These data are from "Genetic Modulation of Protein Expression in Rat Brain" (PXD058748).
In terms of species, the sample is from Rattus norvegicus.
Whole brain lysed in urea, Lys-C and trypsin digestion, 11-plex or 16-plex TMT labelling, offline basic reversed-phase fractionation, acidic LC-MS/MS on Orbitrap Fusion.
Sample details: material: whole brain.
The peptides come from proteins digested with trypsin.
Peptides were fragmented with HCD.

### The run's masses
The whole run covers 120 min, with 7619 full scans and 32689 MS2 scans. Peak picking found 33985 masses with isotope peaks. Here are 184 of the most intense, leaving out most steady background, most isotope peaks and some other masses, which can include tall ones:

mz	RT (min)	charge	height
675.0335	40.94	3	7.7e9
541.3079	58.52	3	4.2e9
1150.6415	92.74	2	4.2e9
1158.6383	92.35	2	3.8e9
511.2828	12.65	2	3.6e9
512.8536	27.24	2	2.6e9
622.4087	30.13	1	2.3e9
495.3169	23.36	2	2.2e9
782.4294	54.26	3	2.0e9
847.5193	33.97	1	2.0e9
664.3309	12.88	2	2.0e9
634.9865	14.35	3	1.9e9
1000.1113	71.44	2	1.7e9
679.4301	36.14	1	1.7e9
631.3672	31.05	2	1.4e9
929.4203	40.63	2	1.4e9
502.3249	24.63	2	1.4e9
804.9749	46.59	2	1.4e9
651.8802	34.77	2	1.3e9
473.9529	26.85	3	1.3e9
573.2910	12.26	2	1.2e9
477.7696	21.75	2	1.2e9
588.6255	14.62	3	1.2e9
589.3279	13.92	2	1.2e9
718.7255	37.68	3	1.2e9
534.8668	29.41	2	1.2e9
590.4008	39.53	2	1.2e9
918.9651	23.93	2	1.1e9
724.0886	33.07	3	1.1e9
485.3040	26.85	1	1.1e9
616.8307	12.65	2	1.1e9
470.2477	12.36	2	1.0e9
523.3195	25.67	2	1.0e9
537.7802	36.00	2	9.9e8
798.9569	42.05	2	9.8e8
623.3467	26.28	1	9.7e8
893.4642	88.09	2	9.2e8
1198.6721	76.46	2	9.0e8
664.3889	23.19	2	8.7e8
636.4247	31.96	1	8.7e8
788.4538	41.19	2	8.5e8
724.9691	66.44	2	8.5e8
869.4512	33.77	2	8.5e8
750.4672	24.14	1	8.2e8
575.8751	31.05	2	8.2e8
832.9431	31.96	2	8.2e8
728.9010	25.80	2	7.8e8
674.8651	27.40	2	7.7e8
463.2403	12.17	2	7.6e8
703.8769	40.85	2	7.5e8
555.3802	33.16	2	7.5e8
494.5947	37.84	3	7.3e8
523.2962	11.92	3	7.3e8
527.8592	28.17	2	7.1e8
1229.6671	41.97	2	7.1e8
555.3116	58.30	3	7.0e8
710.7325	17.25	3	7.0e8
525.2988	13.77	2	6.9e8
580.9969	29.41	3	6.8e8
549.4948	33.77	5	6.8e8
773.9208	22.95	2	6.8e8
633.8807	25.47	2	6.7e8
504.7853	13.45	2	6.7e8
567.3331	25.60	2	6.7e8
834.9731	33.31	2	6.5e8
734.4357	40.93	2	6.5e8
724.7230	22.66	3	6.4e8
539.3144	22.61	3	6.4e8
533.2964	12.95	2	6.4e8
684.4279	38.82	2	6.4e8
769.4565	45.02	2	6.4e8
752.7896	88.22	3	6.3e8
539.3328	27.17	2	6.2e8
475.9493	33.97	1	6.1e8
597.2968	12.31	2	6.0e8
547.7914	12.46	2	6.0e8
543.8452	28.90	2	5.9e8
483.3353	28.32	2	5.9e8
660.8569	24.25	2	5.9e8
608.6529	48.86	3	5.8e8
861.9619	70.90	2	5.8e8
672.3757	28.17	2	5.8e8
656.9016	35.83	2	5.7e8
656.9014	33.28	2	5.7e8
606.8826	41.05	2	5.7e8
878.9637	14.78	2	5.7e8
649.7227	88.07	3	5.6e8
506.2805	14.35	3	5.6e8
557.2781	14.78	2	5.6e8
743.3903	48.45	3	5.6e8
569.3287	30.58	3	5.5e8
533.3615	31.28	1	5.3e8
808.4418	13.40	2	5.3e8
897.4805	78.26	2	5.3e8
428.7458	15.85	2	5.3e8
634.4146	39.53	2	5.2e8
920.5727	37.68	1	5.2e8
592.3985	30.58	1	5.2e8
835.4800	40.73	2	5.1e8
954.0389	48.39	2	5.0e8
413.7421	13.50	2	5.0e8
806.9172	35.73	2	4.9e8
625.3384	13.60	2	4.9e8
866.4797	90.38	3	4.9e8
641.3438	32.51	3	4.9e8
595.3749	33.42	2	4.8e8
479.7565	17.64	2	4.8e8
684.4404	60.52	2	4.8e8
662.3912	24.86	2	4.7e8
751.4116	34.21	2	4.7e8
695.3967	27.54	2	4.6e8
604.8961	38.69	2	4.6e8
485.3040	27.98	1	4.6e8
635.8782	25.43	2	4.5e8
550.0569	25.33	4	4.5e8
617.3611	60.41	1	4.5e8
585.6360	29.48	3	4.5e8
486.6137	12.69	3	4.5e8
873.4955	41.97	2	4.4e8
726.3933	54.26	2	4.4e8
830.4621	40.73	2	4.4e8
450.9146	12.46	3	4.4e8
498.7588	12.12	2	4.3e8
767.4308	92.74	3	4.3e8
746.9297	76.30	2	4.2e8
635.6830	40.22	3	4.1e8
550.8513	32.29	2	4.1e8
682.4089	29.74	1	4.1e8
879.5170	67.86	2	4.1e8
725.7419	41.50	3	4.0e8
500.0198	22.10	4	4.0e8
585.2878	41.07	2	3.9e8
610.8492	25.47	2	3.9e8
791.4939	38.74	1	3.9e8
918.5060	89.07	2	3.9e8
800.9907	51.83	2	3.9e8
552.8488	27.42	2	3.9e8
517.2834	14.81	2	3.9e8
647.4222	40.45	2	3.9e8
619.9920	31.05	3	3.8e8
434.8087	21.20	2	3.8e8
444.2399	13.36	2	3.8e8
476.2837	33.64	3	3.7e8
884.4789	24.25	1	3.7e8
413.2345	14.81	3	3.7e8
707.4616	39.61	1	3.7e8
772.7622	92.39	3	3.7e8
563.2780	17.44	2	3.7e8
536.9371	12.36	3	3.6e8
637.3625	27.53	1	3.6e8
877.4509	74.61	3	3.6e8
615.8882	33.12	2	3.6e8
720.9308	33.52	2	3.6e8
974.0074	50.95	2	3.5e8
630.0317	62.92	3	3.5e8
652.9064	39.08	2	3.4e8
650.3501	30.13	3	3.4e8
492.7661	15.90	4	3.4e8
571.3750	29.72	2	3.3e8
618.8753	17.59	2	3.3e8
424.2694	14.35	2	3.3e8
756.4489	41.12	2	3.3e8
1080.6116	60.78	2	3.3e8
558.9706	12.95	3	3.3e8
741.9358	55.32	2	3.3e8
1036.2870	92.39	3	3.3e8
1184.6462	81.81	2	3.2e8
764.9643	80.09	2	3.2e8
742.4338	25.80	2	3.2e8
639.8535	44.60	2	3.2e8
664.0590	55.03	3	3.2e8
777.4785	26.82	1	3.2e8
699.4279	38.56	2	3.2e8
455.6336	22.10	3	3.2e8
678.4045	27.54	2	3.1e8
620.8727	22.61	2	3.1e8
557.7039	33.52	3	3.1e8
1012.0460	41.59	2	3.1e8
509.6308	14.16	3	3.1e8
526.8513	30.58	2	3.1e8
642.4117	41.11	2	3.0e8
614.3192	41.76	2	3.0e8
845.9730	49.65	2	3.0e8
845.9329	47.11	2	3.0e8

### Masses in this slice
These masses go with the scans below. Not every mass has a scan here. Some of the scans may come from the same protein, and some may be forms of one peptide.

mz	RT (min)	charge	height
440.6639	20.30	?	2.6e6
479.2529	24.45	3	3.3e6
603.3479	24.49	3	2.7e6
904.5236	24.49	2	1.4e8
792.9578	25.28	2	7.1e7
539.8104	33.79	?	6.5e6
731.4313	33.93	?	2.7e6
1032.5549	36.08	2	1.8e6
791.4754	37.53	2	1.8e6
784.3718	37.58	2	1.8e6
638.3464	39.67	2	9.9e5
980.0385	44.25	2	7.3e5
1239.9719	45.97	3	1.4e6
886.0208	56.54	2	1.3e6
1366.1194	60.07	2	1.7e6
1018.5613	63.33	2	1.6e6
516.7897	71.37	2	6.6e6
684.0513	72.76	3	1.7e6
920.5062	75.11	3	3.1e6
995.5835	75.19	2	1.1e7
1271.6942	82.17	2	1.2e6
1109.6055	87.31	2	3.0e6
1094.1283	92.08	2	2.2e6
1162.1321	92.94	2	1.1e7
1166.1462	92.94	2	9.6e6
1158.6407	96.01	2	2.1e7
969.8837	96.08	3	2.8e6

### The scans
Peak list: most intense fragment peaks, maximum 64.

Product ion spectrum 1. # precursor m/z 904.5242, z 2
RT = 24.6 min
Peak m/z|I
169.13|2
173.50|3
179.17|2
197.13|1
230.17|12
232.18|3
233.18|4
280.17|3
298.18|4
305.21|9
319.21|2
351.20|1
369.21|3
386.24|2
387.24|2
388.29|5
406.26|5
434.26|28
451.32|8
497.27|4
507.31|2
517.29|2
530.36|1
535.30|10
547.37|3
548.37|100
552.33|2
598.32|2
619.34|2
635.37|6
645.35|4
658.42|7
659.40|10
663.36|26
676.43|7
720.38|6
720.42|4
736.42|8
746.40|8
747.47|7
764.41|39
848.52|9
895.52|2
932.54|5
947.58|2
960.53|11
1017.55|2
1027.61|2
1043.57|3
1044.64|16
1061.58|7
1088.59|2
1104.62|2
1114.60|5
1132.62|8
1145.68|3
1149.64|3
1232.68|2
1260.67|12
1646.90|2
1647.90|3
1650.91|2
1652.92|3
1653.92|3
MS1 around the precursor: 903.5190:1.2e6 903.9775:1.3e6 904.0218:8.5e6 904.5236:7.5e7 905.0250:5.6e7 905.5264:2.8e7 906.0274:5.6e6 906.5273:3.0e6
Matches:
1. (tmtpro)-ETQTPVTAQPK(tmtpro)	99%
From: Cytoplasmic dynein 1 intermediate chain 2 (Dync1i2, Q62871)
Assignments: int PV-CO at 169.13 | int PV at 197.13 | int TPV-H2O at 280.17 | int TPV at 298.18 | cleaved tag at 305.21 | int PVTA at 369.21 | a1 at 406.26 | b1 at 434.26 | y1 at 451.32 | int PVTAQ at 497.27 | a2 at 507.31 | b2-H2O at 517.29 | y2-H2O at 530.36 | b2 at 535.30 | y2 at 548.37 | a3 at 635.37 | b3-H2O at 645.35 | y3-H2O at 658.42 | y3-NH3 at 659.40 | b3 at 663.36 | y3 at 676.43 | a4 at 736.42 | b4-H2O at 746.40 | y4 at 747.47 | b4 at 764.41 | y5 at 848.52 | p-H2O²⁺ at 895.52 | a6 at 932.54 | y6 at 947.58 | b6 at 960.53 | y7-NH3 at 1027.61 | b7-H2O at 1043.57 | y7 at 1044.64 | b7 at 1061.58 | a8 at 1104.62 | b8-H2O at 1114.60 | b8 at 1132.62 | y8 at 1145.68 | a9 at 1232.68 | b9 at 1260.67

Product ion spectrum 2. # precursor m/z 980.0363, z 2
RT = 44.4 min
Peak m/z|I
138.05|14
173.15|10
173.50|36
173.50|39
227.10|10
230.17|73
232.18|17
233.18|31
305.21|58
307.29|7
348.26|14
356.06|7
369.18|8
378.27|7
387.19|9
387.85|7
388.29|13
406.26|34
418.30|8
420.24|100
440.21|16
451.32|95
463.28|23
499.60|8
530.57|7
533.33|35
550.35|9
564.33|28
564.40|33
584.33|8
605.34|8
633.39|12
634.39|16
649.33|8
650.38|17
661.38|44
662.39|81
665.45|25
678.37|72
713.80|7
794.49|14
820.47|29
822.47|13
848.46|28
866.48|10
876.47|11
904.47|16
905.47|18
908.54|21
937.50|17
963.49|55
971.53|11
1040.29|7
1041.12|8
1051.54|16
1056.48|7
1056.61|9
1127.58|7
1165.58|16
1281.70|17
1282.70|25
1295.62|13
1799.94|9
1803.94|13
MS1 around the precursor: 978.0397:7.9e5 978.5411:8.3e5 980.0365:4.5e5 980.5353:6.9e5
Matches:
1. (tmtpro)-TGTNPEFNETLK(tmtpro)	99%
From: Synaptotagmin-like protein 5 (Sytl5, Q812E4)
Assignments: cleaved tag at 305.21 | a1 at 378.27 | b1 at 406.26 | y1 at 451.32 | b2 at 463.28 | b3 at 564.33 | y2 at 564.40 | a4 at 650.38 | y3 at 665.45 | b4 at 678.37 | y4 at 794.49 | a6 at 876.47 | b6 at 904.47 | b6 iso1 at 905.47 | y5 at 908.54 | p-NH3²⁺ at 971.53 | b7 at 1051.54 | b8 at 1165.58 | y8 at 1281.70 | y8 iso1 at 1282.70

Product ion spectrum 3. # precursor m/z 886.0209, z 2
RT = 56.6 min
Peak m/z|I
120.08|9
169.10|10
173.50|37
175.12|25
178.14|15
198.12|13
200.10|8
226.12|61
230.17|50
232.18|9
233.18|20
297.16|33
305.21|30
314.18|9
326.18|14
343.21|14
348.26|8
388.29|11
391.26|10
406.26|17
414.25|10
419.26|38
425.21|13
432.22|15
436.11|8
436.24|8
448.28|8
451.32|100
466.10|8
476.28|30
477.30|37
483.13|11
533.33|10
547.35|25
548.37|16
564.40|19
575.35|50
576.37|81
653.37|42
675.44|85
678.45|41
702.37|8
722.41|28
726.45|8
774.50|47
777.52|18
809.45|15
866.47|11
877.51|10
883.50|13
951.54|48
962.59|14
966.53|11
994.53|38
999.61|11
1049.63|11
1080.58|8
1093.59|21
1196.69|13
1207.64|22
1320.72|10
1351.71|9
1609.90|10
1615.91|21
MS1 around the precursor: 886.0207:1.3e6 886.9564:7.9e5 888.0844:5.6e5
Matches:
1. (tmtpro)-NGVFSGQVNIK(tmtpro)	99%
From: Anillin, actin binding protein (Anln, A0A8I6AE50)
Assignments: immonium F at 120.08 | cleaved tag at 305.21 | a1 at 391.26 | b1 at 419.26 | a2 at 448.28 | y1 at 451.32 | b2 at 476.28 | a3 at 547.35 | y2 at 564.40 | b3 at 575.35 | y3 at 678.45 | b4 at 722.41 | y4 at 777.52 | b5 at 809.45 | b6 at 866.47 | p-NH3²⁺ at 877.51 | y6 at 962.59 | a7 at 966.53 | b7 at 994.53 | y7 at 1049.63 | b8 at 1093.59 | y8 at 1196.69 | b9 at 1207.64 | b10 at 1320.72

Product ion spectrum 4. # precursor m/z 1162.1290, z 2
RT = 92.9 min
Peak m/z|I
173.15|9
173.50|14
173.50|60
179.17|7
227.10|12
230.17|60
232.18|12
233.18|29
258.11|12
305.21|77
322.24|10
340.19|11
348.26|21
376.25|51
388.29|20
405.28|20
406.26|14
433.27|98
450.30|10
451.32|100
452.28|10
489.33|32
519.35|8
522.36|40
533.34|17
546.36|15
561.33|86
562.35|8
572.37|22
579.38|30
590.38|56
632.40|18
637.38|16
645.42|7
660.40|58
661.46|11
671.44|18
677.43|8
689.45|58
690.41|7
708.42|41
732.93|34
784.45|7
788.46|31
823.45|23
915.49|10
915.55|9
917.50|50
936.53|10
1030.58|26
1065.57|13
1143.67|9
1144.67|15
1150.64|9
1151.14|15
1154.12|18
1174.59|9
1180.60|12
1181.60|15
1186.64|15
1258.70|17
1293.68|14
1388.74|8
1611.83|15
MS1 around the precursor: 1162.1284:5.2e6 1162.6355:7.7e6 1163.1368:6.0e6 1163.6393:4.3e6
Matches:
1. (tmtpro)-QQVQELLDELDEQK(tmtpro)	99%
From: Epidermal growth factor receptor pathway substrate 15 (Eps15, A0A8I5YC99)
Assignments: int QE at 258.11 | cleaved tag at 305.21 | a1 at 405.28 | b1 at 433.27 | y1 at 451.32 | a2 at 533.34 | b2 at 561.33 | y2-NH3 at 562.35 | y2 at 579.38 | a3 at 632.40 | b3 at 660.40 | y3-H2O at 690.41 | y3 at 708.42 | b4 at 788.46 | y4 at 823.45 | b5 at 917.50 | y5 at 936.53 | b6 at 1030.58 | y6 at 1065.57 | b7 at 1143.67 | y7 at 1180.60 | y7 iso1 at 1181.60 | b8 at 1258.70 | y8 at 1293.68

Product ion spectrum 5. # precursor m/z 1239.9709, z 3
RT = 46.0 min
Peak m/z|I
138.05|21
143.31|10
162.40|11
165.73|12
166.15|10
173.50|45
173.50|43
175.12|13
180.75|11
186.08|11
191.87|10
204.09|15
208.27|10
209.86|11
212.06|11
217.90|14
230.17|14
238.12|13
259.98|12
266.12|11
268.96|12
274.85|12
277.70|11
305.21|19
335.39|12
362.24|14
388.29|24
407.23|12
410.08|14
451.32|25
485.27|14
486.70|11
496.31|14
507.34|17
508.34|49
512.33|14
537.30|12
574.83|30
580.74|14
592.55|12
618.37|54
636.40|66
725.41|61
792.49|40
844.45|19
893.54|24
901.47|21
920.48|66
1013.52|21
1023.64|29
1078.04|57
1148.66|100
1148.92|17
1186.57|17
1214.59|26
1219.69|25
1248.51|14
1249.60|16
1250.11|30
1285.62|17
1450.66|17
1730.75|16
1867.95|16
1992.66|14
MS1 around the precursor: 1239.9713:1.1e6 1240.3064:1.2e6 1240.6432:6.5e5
Matches:
1. (tmtpro)-GTQK(tmtpro)PDVDSSSEWESEGAAPGTTGVQGK(tmtpro)	99%
From: Treacle ribosome biogenesis factor 1 (Tcof1, D4A206)
Assignments: cleaved tag at 305.21 | b1 at 362.24 | y1 at 451.32 | y2 at 508.34 | b4²⁺ at 512.33 | y9²⁺ at 574.83 | b6²⁺ at 618.37 | y3 at 636.40 | b8²⁺ at 725.41 | y5 at 792.49 | y6 at 893.54 | b12²⁺ at 920.48 | b13²⁺ at 1013.52 | b4 at 1023.64 | b14²⁺ at 1078.04 | y9 at 1148.66 | b17²⁺ at 1214.59 | y10 at 1219.69 | b18²⁺ at 1250.11 | b19²⁺ at 1285.62

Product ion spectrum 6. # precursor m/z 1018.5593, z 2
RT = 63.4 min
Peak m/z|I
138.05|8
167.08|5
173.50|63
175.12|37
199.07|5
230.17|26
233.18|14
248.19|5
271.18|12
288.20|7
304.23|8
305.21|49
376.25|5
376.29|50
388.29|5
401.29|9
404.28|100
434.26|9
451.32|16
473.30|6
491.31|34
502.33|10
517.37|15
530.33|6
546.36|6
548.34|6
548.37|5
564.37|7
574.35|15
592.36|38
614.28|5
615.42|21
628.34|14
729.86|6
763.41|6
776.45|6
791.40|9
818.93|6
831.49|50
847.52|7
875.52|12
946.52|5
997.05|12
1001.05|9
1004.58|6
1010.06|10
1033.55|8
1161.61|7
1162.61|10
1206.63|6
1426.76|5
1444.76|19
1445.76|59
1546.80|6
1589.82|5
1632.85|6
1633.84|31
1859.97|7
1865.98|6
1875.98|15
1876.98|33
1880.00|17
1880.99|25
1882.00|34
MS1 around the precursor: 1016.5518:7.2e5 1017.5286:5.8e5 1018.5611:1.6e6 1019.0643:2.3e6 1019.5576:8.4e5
Matches:
1. (tmtpro)-VSTPSVQSDSEITILR	99%
From: N-acetylaspartylglutamate synthase (Rimkla, D4A7C3)
Assignments: y1 at 175.12 | y2-NH3 at 271.18 | y2 at 288.20 | cleaved tag at 305.21 | a1 at 376.29 | y3 at 401.29 | b1 at 404.28 | b2-H2O at 473.30 | b2 at 491.31 | y4 at 502.33 | a3 at 564.37 | b3-H2O at 574.35 | b3 at 592.36 | int PSVQSD at 614.28 | y5 at 615.42 | b5 at 776.45 | y7 at 831.49 | a6 at 847.52 | b6 at 875.52 | y8 at 946.52 | p-NH3²⁺ at 1010.06 | y9 at 1033.55 | y10 at 1161.61 | y13-H2O at 1426.76 | y13 at 1444.76 | y15 at 1632.85

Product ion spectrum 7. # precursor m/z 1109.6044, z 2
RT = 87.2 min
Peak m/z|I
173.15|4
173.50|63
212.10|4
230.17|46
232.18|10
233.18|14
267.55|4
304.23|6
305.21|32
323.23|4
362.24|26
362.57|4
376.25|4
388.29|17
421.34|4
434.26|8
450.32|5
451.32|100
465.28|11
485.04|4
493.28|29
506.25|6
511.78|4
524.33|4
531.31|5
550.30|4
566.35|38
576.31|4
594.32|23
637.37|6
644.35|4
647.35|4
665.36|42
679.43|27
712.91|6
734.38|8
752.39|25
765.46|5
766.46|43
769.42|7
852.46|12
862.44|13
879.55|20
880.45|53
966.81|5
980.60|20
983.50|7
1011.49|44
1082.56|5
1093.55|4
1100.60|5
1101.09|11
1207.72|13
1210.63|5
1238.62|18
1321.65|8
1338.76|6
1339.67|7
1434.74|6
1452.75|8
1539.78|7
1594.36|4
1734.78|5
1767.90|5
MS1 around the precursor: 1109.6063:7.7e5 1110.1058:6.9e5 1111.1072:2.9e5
Matches:
1. (tmtpro)-GMTASQMVQTLSLDK(tmtpro)	99%
From: Serpin B6 (Serpinb6a, A0ABK0LM84)
Assignments: cleaved tag at 305.21 | b1 at 362.24 | y1 at 451.32 | a2 at 465.28 | b2 at 493.28 | y2 at 566.35 | b3-H2O at 576.31 | b3 at 594.32 | a4 at 637.37 | b4-H2O at 647.35 | b4 at 665.36 | y3 at 679.43 | b5-H2O at 734.38 | b5 at 752.39 | y4 at 766.46 | a6 at 852.46 | b6-H2O at 862.44 | y5 at 879.55 | b6 at 880.45 | y6 at 980.60 | a7 at 983.50 | b7 at 1011.49 | p-H2O²⁺ at 1100.60 | p-NH3²⁺ at 1101.09 | y8 at 1207.72 | a9 at 1210.63 | b9 at 1238.62 | b10-H2O at 1321.65 | y9 at 1338.76 | b10 at 1339.67 | b11-H2O at 1434.74 | b11 at 1452.75 | b12 at 1539.78 | b14 at 1767.90

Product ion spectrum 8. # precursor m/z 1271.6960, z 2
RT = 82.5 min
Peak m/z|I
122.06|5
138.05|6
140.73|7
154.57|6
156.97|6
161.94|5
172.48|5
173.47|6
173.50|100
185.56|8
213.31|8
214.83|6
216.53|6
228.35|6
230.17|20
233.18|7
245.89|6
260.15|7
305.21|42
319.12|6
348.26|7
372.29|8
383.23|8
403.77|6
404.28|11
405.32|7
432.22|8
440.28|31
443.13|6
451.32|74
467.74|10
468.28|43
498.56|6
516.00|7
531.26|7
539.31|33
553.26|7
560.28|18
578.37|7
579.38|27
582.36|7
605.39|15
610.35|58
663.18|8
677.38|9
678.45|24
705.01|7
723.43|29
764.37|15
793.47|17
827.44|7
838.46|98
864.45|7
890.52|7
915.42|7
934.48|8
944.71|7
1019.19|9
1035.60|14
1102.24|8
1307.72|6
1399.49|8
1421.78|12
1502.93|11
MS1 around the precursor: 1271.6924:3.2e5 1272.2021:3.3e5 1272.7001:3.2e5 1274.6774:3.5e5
Matches:
1. (tmtpro)-YAAIDPSVVSAEELDVQK(tmtpro)	99%
From: Maspardin (Spg21, Q5XIC4)
Assignments: cleaved tag at 305.21 | int PSVV at 383.23 | a1 at 440.28 | y1 at 451.32 | b1 at 468.28 | b2 at 539.31 | y2 at 579.38 | a3 at 582.36 | b3 at 610.35 | y3 at 678.45 | b4 at 723.43 | y4 at 793.47 | b5 at 838.46 | y6 at 1035.60 | b10 at 1307.72 | y10 at 1421.78

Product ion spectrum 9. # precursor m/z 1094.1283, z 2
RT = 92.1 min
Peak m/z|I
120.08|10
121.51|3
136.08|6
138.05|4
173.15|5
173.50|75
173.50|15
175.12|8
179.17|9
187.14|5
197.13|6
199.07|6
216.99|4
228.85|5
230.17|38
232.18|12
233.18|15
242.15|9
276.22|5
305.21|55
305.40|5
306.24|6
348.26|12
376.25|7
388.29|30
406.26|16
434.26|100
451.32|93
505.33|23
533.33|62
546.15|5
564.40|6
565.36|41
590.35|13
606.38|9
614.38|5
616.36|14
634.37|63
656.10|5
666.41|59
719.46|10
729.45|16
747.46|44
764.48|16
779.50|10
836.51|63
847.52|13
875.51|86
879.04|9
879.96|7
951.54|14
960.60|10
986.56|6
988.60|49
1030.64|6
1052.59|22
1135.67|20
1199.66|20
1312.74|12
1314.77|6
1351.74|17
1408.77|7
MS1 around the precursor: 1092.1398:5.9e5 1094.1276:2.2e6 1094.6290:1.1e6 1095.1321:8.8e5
Matches:
1. (tmtpro)-EVTLQLFTDGITNK(tmtpro)	99%
From: ethanolamine kinase (Etnk1, A6IMX1)
Assignments: immonium F at 120.08 | int LQ at 242.15 | cleaved tag at 305.21 | a1 at 406.26 | b1 at 434.26 | y1 at 451.32 | a2 at 505.33 | b2 at 533.33 | y2 at 565.36 | a3 at 606.38 | b3-H2O at 616.36 | b3 at 634.37 | y3 at 666.41 | a4 at 719.46 | b4-H2O at 729.45 | b4 at 747.46 | y4 at 779.50 | y5 at 836.51 | a5 at 847.52 | b5 at 875.51 | y6 at 951.54 | a6 at 960.60 | b6 at 988.60 | y7 at 1052.59 | b7 at 1135.67 | y8 at 1199.66 | y9 at 1312.74 | b9 at 1351.74 | b10 at 1408.77

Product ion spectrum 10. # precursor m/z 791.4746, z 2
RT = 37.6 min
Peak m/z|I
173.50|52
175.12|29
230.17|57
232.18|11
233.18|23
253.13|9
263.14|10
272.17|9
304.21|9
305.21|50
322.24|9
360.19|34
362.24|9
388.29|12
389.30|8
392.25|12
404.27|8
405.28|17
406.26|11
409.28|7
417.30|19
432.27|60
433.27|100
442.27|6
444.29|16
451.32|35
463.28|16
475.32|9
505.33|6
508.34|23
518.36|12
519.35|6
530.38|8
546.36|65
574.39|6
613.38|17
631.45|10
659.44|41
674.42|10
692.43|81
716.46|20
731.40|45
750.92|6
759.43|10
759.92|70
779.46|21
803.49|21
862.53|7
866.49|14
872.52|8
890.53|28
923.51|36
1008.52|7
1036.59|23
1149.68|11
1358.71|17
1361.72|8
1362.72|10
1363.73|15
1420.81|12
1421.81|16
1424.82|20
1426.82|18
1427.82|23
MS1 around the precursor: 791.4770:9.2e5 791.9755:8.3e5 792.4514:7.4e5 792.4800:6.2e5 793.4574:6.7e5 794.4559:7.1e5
Matches:
1. (tmtpro)-QLLGSSPSGK(tmtpro)	99%
From: Putative pre-mRNA-splicing factor ATP-dependent RNA helicase DHX32 (Dhx32, A6HX39)
Assignments: cleaved tag at 305.21 | a1 at 405.28 | b1 at 433.27 | y1 at 451.32 | y2 at 508.34 | a2 at 518.36 | b2 at 546.36 | a3 at 631.45 | b3 at 659.44 | y4-H2O at 674.42 | y4 at 692.43 | b4 at 716.46 | y5 at 779.46 | b5 at 803.49 | a6 at 862.53 | y6 at 866.49 | b6-H2O at 872.52 | b6 at 890.53 | y7 at 923.51 | y8 at 1036.59 | y9 at 1149.68

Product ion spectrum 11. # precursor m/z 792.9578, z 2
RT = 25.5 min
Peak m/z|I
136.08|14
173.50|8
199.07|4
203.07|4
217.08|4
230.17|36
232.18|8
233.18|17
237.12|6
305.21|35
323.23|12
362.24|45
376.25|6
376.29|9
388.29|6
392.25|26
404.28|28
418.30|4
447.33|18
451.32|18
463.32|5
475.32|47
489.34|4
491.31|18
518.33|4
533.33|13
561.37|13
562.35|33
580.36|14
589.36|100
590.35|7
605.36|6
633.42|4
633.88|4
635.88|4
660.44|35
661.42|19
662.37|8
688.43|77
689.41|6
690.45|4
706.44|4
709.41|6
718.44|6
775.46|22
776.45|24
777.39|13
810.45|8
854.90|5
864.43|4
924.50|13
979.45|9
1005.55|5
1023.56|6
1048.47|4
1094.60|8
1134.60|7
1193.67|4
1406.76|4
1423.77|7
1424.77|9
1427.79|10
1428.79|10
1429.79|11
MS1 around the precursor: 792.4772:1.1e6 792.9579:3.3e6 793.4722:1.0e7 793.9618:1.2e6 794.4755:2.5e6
Matches:
1. (tmtpro)-SVAVNTEEK(tmtpro)	99%
From: SH3-containing GRB2-like protein 3-interacting protein 1 (Sgip1, P0DJJ3)
Assignments: cleaved tag at 305.21 | b1 at 392.25 | y1 at 451.32 | a2 at 463.32 | b2 at 491.31 | b3 at 562.35 | y2 at 580.36 | a4 at 633.42 | b4 at 661.42 | y3 at 709.41 | b5 at 775.46 | y4 at 810.45 | y5 at 924.50 | b7 at 1005.55 | y6 at 1023.56 | y7 at 1094.60 | b8 at 1134.60 | y8 at 1193.67

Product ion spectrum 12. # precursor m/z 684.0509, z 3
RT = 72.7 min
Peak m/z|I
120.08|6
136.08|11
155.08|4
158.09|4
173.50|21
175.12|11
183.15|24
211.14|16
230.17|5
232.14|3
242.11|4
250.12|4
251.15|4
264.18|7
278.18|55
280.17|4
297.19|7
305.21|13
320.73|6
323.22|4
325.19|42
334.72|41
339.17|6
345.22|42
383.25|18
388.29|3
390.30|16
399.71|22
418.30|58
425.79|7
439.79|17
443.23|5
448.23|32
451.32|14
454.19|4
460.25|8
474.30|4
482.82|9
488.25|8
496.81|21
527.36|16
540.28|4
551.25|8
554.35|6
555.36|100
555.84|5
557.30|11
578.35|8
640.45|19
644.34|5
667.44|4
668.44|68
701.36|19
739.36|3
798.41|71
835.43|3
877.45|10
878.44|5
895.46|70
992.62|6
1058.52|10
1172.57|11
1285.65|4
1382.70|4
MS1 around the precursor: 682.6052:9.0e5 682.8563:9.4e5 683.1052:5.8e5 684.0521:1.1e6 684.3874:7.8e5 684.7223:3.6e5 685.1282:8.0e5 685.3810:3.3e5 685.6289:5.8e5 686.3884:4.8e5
Matches:
1. (tmtpro)-IHLPLNYPPGSPDLGR	99%
From: Protocadherin 1 (Pcdh1, A0A8I5XVV3)
Assignments: immonium Y at 136.08 | int PG at 155.08 | y1-NH3 at 158.09 | y1 at 175.12 | int LP-CO at 183.15 | int LP at 211.14 | y2 at 232.14 | int PGS at 242.11 | int HL at 251.15 | b2²⁺ at 278.18 | cleaved tag at 305.21 | int PLN at 325.19 | b3²⁺ at 334.72 | int PPGS at 339.17 | y3 at 345.22 | b4²⁺ at 383.25 | a1 at 390.30 | y8²⁺ at 399.71 | b1 at 418.30 | b5²⁺ at 439.79 | y4-NH3 at 443.23 | y9²⁺ at 448.23 | int PGSPD at 454.19 | y4 at 460.25 | int PLNY at 488.25 | b6²⁺ at 496.81 | a2 at 527.36 | y5-NH3 at 540.28 | int PPGSPD at 551.25 | b2 at 555.36 | y5 at 557.30 | b7²⁺ at 578.35 | a3 at 640.45 | y6 at 644.34 | b3 at 668.44 | y7 at 701.36 | y8 at 798.41 | y9-H2O at 877.45 | y9-NH3 at 878.44 | y9 at 895.46 | b6 at 992.62 | y10 at 1058.52 | y11 at 1172.57 | y12 at 1285.65 | y13 at 1382.70

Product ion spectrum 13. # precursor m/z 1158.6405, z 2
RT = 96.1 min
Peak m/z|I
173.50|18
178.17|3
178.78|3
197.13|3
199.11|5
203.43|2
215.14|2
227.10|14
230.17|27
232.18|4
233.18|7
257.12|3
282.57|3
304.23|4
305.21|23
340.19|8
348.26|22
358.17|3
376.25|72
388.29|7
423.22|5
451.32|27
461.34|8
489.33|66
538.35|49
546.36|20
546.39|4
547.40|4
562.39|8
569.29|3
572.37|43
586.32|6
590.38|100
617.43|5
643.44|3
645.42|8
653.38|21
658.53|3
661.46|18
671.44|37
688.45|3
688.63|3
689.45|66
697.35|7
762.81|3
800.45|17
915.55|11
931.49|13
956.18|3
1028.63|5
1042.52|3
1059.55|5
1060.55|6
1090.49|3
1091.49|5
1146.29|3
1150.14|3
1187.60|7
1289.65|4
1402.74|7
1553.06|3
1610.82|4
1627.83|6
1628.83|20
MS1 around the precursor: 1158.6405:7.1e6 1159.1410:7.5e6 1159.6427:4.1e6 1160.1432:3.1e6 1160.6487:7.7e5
Matches:
1. (tmtpro)-ALTVPELTQQMFDSK(tmtpro)	99%
From: Tubulin beta-2A chain (Tubb2a, P85108) (or a close relative)
Assignments: int VP at 197.13 | int PE-CO at 199.11 | int LT at 215.14 | int PE at 227.10 | int QQ at 257.12 | cleaved tag at 305.21 | int PEL at 340.19 | a1 at 348.26 | int TQQ at 358.17 | b1 at 376.25 | y1 at 451.32 | a2 at 461.34 | b2 at 489.33 | y2 at 538.35 | a3 at 562.39 | int PELTQ at 569.29 | b3-H2O at 572.37 | b3 at 590.38 | y3 at 653.38 | a4 at 661.46 | b4-H2O at 671.44 | b4 at 689.45 | int PELTQQ at 697.35 | y4 at 800.45 | b6 at 915.55 | y5 at 931.49 | b7 at 1028.63 | y6-NH3 at 1042.52 | y6 at 1059.55 | y6 iso1 at 1060.55 | y7 at 1187.60 | y11-NH3 at 1610.82 | y11 at 1627.83

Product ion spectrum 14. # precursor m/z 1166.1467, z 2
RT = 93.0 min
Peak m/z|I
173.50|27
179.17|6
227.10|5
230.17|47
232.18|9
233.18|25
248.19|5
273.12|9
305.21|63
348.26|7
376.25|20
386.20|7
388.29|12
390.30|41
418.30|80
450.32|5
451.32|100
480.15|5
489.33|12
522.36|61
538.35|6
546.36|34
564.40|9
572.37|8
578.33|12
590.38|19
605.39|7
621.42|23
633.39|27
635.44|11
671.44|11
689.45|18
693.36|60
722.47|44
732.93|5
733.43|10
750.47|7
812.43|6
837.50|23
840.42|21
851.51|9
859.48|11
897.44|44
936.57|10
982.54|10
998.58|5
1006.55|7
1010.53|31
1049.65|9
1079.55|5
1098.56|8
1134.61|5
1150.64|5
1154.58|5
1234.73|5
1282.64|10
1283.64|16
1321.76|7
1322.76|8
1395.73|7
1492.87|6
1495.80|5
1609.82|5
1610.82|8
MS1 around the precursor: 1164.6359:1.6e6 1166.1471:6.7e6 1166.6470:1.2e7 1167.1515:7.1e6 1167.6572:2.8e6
Matches:
1. (tmtpro)-LC(cam)DFGISGQLVDSIAK(tmtpro)	99%
From: mitogen-activated protein kinase kinase (Map2k4, A0ABK0L269)
Assignments: int SGQ at 273.12 | cleaved tag at 305.21 | int ISGQ at 386.20 | a1 at 390.30 | b1 at 418.30 | y1 at 451.32 | int C(cam)DFG at 480.15 | y2 at 522.36 | b2 at 578.33 | y3 at 635.44 | b3 at 693.36 | y4 at 722.47 | a4 at 812.43 | y5 at 837.50 | b4 at 840.42 | b5 at 897.44 | y6 at 936.57 | a6 at 982.54 | b6 at 1010.53 | y7 at 1049.65 | b7-H2O at 1079.55 | b8 at 1154.58 | y9 at 1234.73 | b9 at 1282.64 | y10 at 1321.76 | y10 iso1 at 1322.76 | b10 at 1395.73 | b12 at 1609.82 | b12 iso1 at 1610.82
Likely also present: (tmtpro)-LQSPEFQSLFTEGLK(tmtpro) (2+, m/z 1166.65): b2 at 546.36 | y2 at 564.40 | y3 at 621.42 | b3 at 633.39 | y4 at 750.47 | y5 at 851.51 | b5 at 859.48 | y6 at 998.58 | b6 at 1006.55 | b7 at 1134.61

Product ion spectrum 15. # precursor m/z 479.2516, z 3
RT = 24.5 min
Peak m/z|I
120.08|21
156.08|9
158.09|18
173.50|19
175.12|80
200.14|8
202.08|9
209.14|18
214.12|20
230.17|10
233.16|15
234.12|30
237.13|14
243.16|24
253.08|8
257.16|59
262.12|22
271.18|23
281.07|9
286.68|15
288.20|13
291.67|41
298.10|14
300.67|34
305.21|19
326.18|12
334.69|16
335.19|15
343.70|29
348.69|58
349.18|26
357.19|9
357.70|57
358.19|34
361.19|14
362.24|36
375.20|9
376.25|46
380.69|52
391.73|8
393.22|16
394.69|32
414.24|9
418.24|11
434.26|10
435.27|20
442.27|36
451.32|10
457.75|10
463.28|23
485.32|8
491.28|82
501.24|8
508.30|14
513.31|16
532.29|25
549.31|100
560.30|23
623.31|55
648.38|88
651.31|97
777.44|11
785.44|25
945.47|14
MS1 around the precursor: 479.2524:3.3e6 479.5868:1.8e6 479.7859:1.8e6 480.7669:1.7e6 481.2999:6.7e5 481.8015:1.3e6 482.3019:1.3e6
Matches:
1. (tmtpro)-GEC(cam)HVNFIR	99%
From: Beta-mannosidase (Manba, Q4FZV0)
Assignments: immonium F at 120.08 | y1-NH3 at 158.09 | y1 at 175.12 | int HV-CO at 209.14 | int VN at 214.12 | int NF-CO at 234.12 | int HV at 237.13 | int NF at 262.12 | y2-NH3 at 271.18 | y2 at 288.20 | int C(cam)H at 298.10 | cleaved tag at 305.21 | int VNF at 361.19 | b1 at 362.24 | int NFI at 375.20 | y6²⁺ at 393.22 | b4²⁺ at 394.69 | y3-NH3 at 418.24 | y3 at 435.27 | a2 at 463.28 | b2 at 491.28 | b6²⁺ at 501.24 | y4-NH3 at 532.29 | y4 at 549.31 | a3 at 623.31 | y5 at 648.38 | b3 at 651.31 | y6 at 785.44 | y7 at 945.47

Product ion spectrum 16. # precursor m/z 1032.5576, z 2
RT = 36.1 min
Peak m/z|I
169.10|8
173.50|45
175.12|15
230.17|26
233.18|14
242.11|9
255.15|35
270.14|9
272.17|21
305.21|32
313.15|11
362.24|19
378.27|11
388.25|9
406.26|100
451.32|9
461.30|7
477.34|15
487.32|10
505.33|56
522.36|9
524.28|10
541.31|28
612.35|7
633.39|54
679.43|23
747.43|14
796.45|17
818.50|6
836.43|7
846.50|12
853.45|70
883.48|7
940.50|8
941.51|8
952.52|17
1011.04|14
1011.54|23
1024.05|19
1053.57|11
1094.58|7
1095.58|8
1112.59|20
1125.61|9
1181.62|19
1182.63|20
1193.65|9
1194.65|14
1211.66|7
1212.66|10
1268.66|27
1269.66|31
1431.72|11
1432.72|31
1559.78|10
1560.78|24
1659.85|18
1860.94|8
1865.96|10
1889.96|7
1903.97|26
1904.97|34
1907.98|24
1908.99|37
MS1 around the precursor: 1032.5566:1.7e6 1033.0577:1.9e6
Matches:
1. (tmtpro)-TVQYSGATVPSGAPATPR	99%
From: Armadillo repeat containing, X-linked 2 (Armcx2, A0A8I5ZLU9)
Assignments: int AP at 169.10 | y1 at 175.12 | int PSG at 242.11 | y2-NH3 at 255.15 | int PAT at 270.14 | y2 at 272.17 | cleaved tag at 305.21 | int PSGA at 313.15 | a1 at 378.27 | b1 at 406.26 | a2 at 477.34 | b2-H2O at 487.32 | b2 at 505.33 | y5-NH3 at 524.28 | y5 at 541.31 | y6 at 612.35 | b3 at 633.39 | b4 at 796.45 | y9-NH3 at 836.43 | y9 at 853.45 | b5 at 883.48 | b6 at 940.50 | b6 iso1 at 941.51 | y10 at 952.52 | b7 at 1011.54 | y11 at 1053.57 | b8-H2O at 1094.58 | b8-H2O iso1 at 1095.58 | b8 at 1112.59 | y13 at 1181.62 | y13 iso1 at 1182.63 | b9-H2O at 1193.65 | b9 at 1211.66 | b9 iso1 at 1212.66 | y14 at 1268.66 | y14 iso1 at 1269.66 | y15 at 1431.72 | y16 at 1559.78

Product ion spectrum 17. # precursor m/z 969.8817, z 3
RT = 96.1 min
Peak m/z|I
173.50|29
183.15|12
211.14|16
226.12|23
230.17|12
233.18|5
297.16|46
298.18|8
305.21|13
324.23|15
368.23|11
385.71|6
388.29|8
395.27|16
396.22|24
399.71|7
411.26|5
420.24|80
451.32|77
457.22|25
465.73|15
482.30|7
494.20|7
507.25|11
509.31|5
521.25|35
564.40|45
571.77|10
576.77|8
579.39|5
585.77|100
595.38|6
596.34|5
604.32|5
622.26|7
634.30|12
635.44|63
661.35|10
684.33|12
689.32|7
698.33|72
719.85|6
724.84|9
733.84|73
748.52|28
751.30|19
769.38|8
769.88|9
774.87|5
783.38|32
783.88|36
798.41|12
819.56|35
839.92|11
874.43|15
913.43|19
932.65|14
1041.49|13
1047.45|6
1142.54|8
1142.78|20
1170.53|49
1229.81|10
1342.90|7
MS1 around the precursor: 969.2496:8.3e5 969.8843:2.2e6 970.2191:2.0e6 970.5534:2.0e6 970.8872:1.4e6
Matches:
1. (tmtpro)-DPSGHDQEPQAVLSPLIAIALK(tmtpro)	99%
From: Phosphoglucomutase-like protein 5 (Pgm5, D3ZVR9)
Assignments: int PL-CO at 183.15 | int PL at 211.14 | int PQ at 226.12 | int PQA at 297.16 | int LSP at 298.18 | cleaved tag at 305.21 | int PLI at 324.23 | int PLIA at 395.27 | int PQAV at 396.22 | b5²⁺ at 399.71 | int LSPL at 411.26 | b1 at 420.24 | y1 at 451.32 | b6²⁺ at 457.22 | int PSGHD at 494.20 | int PQAVL at 509.31 | b7²⁺ at 521.25 | y2 at 564.40 | b8-H2O²⁺ at 576.77 | int PLIAIA at 579.39 | b8²⁺ at 585.77 | int PQAVLS at 596.34 | b3 at 604.32 | int PSGHDQ at 622.26 | b9²⁺ at 634.30 | y3 at 635.44 | b4 at 661.35 | b10-H2O²⁺ at 689.32 | b10²⁺ at 698.33 | b11-H2O²⁺ at 724.84 | b11²⁺ at 733.84 | y4 at 748.52 | b12-NH3²⁺ at 774.87 | b12²⁺ at 783.38 | b12²⁺ iso1 at 783.88 | b5 at 798.41 | y5 at 819.56 | b13²⁺ at 839.92 | b14-H2O²⁺ at 874.43 | b6 at 913.43 | y6 at 932.65 | b7 at 1041.49 | a8 at 1142.54 | y8 at 1142.78 | b8 at 1170.53 | y9 at 1229.81 | y10 at 1342.90

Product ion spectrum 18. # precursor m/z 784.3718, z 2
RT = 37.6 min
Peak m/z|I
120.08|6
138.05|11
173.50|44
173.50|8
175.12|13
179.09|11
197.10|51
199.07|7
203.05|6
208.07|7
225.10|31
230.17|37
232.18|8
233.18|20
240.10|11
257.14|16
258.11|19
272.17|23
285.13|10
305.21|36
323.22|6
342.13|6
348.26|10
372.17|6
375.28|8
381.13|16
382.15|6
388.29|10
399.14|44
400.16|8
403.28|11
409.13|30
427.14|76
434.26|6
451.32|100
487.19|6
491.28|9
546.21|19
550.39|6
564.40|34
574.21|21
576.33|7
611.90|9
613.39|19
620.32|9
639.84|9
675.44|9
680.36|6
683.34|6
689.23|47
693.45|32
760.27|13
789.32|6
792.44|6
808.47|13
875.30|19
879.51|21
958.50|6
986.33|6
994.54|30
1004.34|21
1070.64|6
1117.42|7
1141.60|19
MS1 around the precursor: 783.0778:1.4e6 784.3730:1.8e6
Matches:
1. (ac)-C(cam)SHFDADEIK(tmtpro)	99%
From: Calcineurin subunit B type 1 (Ppp3r1, P63100)
Assignments: immonium F at 120.08 | int SH-CO at 197.10 | b1 at 203.05 | int SH at 225.10 | int HF-CO at 257.14 | int HF at 285.13 | cleaved tag at 305.21 | int SHF at 372.17 | a3 at 399.14 | int HFD at 400.16 | b3-H2O at 409.13 | b3 at 427.14 | y1 at 451.32 | int SHFD at 487.19 | a4 at 546.21 | y2 at 564.40 | b4 at 574.21 | y8²⁺ at 639.84 | y3-H2O at 675.44 | b5 at 689.23 | y3 at 693.45 | b6 at 760.27 | y4 at 808.47 | b7 at 875.30 | y5 at 879.51 | b8-H2O at 986.33 | y6 at 994.54 | b8 at 1004.34 | b9 at 1117.42 | y7 at 1141.60

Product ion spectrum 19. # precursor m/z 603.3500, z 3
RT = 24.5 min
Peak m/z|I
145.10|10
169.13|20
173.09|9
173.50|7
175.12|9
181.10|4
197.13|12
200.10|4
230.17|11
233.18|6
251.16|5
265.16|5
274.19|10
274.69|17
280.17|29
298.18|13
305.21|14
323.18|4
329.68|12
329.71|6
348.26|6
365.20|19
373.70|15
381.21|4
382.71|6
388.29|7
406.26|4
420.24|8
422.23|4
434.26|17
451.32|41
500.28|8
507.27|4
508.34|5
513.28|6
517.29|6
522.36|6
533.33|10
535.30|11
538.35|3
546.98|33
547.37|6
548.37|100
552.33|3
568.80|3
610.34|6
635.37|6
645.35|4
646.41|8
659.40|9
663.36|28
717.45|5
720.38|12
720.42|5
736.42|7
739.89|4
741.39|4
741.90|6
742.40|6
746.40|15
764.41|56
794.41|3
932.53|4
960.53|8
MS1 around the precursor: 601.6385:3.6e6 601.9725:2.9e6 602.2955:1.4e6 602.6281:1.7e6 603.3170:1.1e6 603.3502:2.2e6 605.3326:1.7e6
The same neutral mass as scan 1, at another charge and at about the same time. Recurring here: that scan's b1, b2, b3, b4, b6, y1 and y2.
Matches:
1. (tmtpro)-ETQTPVTAQPK(tmtpro)	99%
From: Cytoplasmic dynein 1 intermediate chain 2 (Dync1i2, Q62871)
Assignments: int TA-CO at 145.10 | int PV-CO at 169.13 | int TA at 173.09 | int PV at 197.13 | int AQ at 200.10 | y2²⁺ at 274.69 | int TPV-H2O at 280.17 | int TPV at 298.18 | cleaved tag at 305.21 | a1 at 406.26 | b1 at 434.26 | y1 at 451.32 | b2-H2O at 517.29 | b2 at 535.30 | y2 at 548.37 | a3 at 635.37 | b3-H2O at 645.35 | y3-NH3 at 659.40 | b3 at 663.36 | a4 at 736.42 | b4-H2O at 746.40 | b4 at 764.41 | a6 at 932.53 | b6 at 960.53

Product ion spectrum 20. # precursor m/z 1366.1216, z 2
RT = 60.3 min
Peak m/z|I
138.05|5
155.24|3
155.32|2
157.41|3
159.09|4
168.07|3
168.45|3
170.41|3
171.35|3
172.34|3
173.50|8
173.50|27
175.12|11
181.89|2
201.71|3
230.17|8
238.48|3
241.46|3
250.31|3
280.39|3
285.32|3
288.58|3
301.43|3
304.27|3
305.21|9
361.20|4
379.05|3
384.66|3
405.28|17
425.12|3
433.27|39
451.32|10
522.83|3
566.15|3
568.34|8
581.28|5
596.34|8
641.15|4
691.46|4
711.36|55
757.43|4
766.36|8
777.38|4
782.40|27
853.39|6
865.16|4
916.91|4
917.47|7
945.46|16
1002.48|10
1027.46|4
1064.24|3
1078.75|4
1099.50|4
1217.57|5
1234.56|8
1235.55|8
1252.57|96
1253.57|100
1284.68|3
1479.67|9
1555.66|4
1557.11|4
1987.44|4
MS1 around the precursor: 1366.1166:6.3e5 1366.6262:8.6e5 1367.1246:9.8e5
Matches:
1. (tmtpro)-QYDAYGSAGFDPGASSSGQGYWR	99%
From: DnaJ homolog subfamily A member 3, mitochondrial (Dnaja3, A6K4R9)
Assignments: immonium W at 159.09 | y1 at 175.12 | cleaved tag at 305.21 | y2 at 361.20 | a1 at 405.28 | b1 at 433.27 | a2 at 568.34 | y4 at 581.28 | b2 at 596.34 | b3 at 711.36 | y6 at 766.36 | b4 at 782.40 | y7 at 853.39 | a5 at 917.47 | b5 at 945.46 | b6 at 1002.48 | y9 at 1027.46 | b9 at 1217.57 | y12-H2O at 1234.56 | y12-NH3 at 1235.55 | y12 at 1252.57 | y12 iso1 at 1253.57 | b11 at 1479.67

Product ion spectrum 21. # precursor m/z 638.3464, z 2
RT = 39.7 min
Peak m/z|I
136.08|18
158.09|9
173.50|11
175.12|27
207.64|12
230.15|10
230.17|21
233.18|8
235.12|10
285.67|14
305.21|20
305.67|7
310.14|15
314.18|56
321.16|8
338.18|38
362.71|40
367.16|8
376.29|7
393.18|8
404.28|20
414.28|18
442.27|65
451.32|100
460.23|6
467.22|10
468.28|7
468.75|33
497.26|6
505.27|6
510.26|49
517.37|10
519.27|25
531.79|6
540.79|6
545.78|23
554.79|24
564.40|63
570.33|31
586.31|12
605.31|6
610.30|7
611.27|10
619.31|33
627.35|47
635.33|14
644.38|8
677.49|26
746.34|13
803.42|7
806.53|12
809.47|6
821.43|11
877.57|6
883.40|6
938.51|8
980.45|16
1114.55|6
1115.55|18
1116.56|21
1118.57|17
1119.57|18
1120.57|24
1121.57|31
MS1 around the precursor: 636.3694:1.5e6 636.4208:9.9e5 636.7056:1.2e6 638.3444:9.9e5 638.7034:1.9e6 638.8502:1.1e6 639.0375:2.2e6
Matches:
1. (tmtpro)-VLYEEYR	90%
From: Na(+)/citrate cotransporter (Slc13a5, Q8CJ44)
Assignments: immonium Y at 136.08 | y1-NH3 at 158.09 | y1 at 175.12 | cleaved tag at 305.21 | y2-NH3 at 321.16 | y2 at 338.18 | a1 at 376.29 | b1 at 404.28 | y3 at 467.22 | b2 at 517.37 | b4 at 809.47 | b5 at 938.51

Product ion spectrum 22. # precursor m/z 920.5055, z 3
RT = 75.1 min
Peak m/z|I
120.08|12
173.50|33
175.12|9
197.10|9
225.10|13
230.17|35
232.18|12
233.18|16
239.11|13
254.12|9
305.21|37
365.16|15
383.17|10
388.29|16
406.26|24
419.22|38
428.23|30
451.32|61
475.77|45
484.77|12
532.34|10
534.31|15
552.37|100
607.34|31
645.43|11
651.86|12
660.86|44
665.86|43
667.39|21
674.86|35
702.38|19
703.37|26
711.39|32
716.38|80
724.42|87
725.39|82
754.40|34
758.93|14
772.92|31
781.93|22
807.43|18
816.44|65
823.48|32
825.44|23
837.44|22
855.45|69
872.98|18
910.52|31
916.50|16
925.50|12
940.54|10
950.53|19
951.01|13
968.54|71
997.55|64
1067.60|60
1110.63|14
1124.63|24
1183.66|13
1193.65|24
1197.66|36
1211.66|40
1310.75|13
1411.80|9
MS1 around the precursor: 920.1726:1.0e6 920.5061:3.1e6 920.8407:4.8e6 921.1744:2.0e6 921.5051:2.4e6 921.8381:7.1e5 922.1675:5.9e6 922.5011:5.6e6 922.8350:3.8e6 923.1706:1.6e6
Matches:
1. (tmtpro)-TSNFTLVGSHTLSLSSVGDTK(tmtpro)	99%
From: Anillin, actin binding protein (Anln, A0A8I6AE50)
Assignments: immonium F at 120.08 | int SH-CO at 197.10 | int SH at 225.10 | int HT at 239.11 | cleaved tag at 305.21 | int GSHT at 383.17 | b1 at 406.26 | y1 at 451.32 | y2 at 552.37 | b3 at 607.34 | b10-H2O²⁺ at 665.86 | y3 at 667.39 | b10²⁺ at 674.86 | b11-H2O²⁺ at 716.38 | y4 at 724.42 | b11²⁺ at 725.39 | b4 at 754.40 | b12-H2O²⁺ at 772.92 | b12²⁺ at 781.93 | b13-H2O²⁺ at 816.44 | y5 at 823.48 | b13²⁺ at 825.44 | b5-H2O at 837.44 | b5 at 855.45 | b14-H2O²⁺ at 872.98 | y6 at 910.52 | b15-H2O²⁺ at 916.50 | b15²⁺ at 925.50 | a6 at 940.54 | b6-H2O at 950.53 | b6 at 968.54 | y7 at 997.55 | b7 at 1067.60 | y8 at 1110.63 | b8 at 1124.63 | a9 at 1183.66 | b9-H2O at 1193.65 | y9 at 1197.66 | b9 at 1211.66 | y10 at 1310.75 | y11 at 1411.80

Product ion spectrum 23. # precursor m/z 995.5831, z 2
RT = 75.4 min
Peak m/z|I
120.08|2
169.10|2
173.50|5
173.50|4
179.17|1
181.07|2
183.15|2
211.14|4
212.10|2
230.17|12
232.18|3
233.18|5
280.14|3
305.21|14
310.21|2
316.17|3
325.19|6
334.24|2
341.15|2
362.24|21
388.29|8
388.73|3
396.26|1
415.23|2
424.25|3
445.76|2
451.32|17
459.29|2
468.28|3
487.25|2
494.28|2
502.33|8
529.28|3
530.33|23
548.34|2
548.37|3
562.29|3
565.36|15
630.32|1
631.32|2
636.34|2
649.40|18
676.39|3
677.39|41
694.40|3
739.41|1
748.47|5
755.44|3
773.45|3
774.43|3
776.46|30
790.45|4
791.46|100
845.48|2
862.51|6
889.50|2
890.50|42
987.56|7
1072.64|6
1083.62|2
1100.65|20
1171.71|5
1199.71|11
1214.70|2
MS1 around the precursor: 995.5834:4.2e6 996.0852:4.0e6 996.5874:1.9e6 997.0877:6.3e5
Matches:
1. (tmtpro)-GPAFVNPLVPENK(tmtpro)	99%
From: Acyl-CoA thioesterase 9 (Acot9, F7ETS0)
Assignments: immonium F at 120.08 | int PA at 169.10 | int PL-CO at 183.15 | int PL at 211.14 | int NP at 212.10 | cleaved tag at 305.21 | int PLV at 310.21 | int PAF at 316.17 | int NPL at 325.19 | a1 at 334.24 | int PEN at 341.15 | b1 at 362.24 | int PAFV at 415.23 | int VNPL at 424.25 | y1 at 451.32 | b2 at 459.29 | a3 at 502.33 | int PAFVN at 529.28 | b3 at 530.33 | y2-NH3 at 548.34 | y2 at 565.36 | a4 at 649.40 | y3-H2O at 676.39 | b4 at 677.39 | y3 at 694.40 | a5 at 748.47 | y4-H2O at 773.45 | y4-NH3 at 774.43 | b5 at 776.46 | y4 at 791.46 | a6 at 862.51 | b6 at 890.50 | b7 at 987.56 | a8 at 1072.64 | b8-NH3 at 1083.62 | b8 at 1100.65 | a9 at 1171.71 | b9 at 1199.71 | y8 at 1214.70

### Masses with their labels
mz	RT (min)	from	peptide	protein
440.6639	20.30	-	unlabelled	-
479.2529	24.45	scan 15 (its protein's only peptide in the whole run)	(tmtpro)-GEC(cam)HVNFIR	Manba (rests on one peptide)
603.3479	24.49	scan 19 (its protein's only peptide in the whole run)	(tmtpro)-ETQTPVTAQPK(tmtpro)	Dync1i2 (rests on one peptide)
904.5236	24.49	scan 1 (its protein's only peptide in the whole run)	(tmtpro)-ETQTPVTAQPK(tmtpro)	Dync1i2 (rests on one peptide)
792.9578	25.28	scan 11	(tmtpro)-SVAVNTEEK(tmtpro)	Sgip1
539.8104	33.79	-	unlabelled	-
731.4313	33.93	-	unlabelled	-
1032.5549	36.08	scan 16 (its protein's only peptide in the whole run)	(tmtpro)-TVQYSGATVPSGAPATPR	Armcx2 (rests on one peptide)
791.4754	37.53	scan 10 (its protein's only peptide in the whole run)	(tmtpro)-QLLGSSPSGK(tmtpro)	Dhx32 (rests on one peptide)
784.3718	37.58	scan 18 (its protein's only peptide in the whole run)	(ac)-C(cam)SHFDADEIK(tmtpro)	Ppp3r1 (rests on one peptide)
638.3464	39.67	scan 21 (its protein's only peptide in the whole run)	(tmtpro)-VLYEEYR	Slc13a5 (rests on one peptide)
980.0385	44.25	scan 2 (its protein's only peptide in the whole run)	(tmtpro)-TGTNPEFNETLK(tmtpro)	Sytl5 (rests on one peptide)
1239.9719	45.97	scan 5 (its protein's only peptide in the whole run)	(tmtpro)-GTQK(tmtpro)PDVDSSSEWESEGAAPGTTGVQGK(tmtpro)	Tcof1 (rests on one peptide)
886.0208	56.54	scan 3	(tmtpro)-NGVFSGQVNIK(tmtpro)	Anln
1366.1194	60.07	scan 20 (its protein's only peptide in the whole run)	(tmtpro)-QYDAYGSAGFDPGASSSGQGYWR	Dnaja3 (rests on one peptide)
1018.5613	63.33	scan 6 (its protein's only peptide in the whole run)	(tmtpro)-VSTPSVQSDSEITILR	Rimkla (rests on one peptide)
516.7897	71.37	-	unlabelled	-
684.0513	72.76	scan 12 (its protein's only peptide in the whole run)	(tmtpro)-IHLPLNYPPGSPDLGR	Pcdh1 (rests on one peptide)
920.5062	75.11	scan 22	(tmtpro)-TSNFTLVGSHTLSLSSVGDTK(tmtpro)	Anln
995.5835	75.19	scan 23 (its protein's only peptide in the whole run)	(tmtpro)-GPAFVNPLVPENK(tmtpro)	Acot9 (rests on one peptide)
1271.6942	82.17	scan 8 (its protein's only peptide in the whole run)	(tmtpro)-YAAIDPSVVSAEELDVQK(tmtpro)	Spg21 (rests on one peptide)
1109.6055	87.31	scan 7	(tmtpro)-GMTASQMVQTLSLDK(tmtpro)	Serpinb6a
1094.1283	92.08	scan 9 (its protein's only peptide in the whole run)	(tmtpro)-EVTLQLFTDGITNK(tmtpro)	Etnk1 (rests on one peptide)
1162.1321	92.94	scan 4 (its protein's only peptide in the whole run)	(tmtpro)-QQVQELLDELDEQK(tmtpro)	Eps15 (rests on one peptide)
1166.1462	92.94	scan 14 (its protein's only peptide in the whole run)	(tmtpro)-LC(cam)DFGISGQLVDSIAK(tmtpro)	Map2k4 (rests on one peptide)
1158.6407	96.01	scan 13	(tmtpro)-ALTVPELTQQMFDSK(tmtpro)	Tubb2a (or a close relative)
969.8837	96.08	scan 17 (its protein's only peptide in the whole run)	(tmtpro)-DPSGHDQEPQAVLSPLIAIALK(tmtpro)	Pgm5 (rests on one peptide)

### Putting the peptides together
- Scans 3 and 22: 2 peptides of Anillin, actin binding protein (Anln, A0A8I6AE50). These scans cover residues 697-707 and 928-948 of its 1134 residues.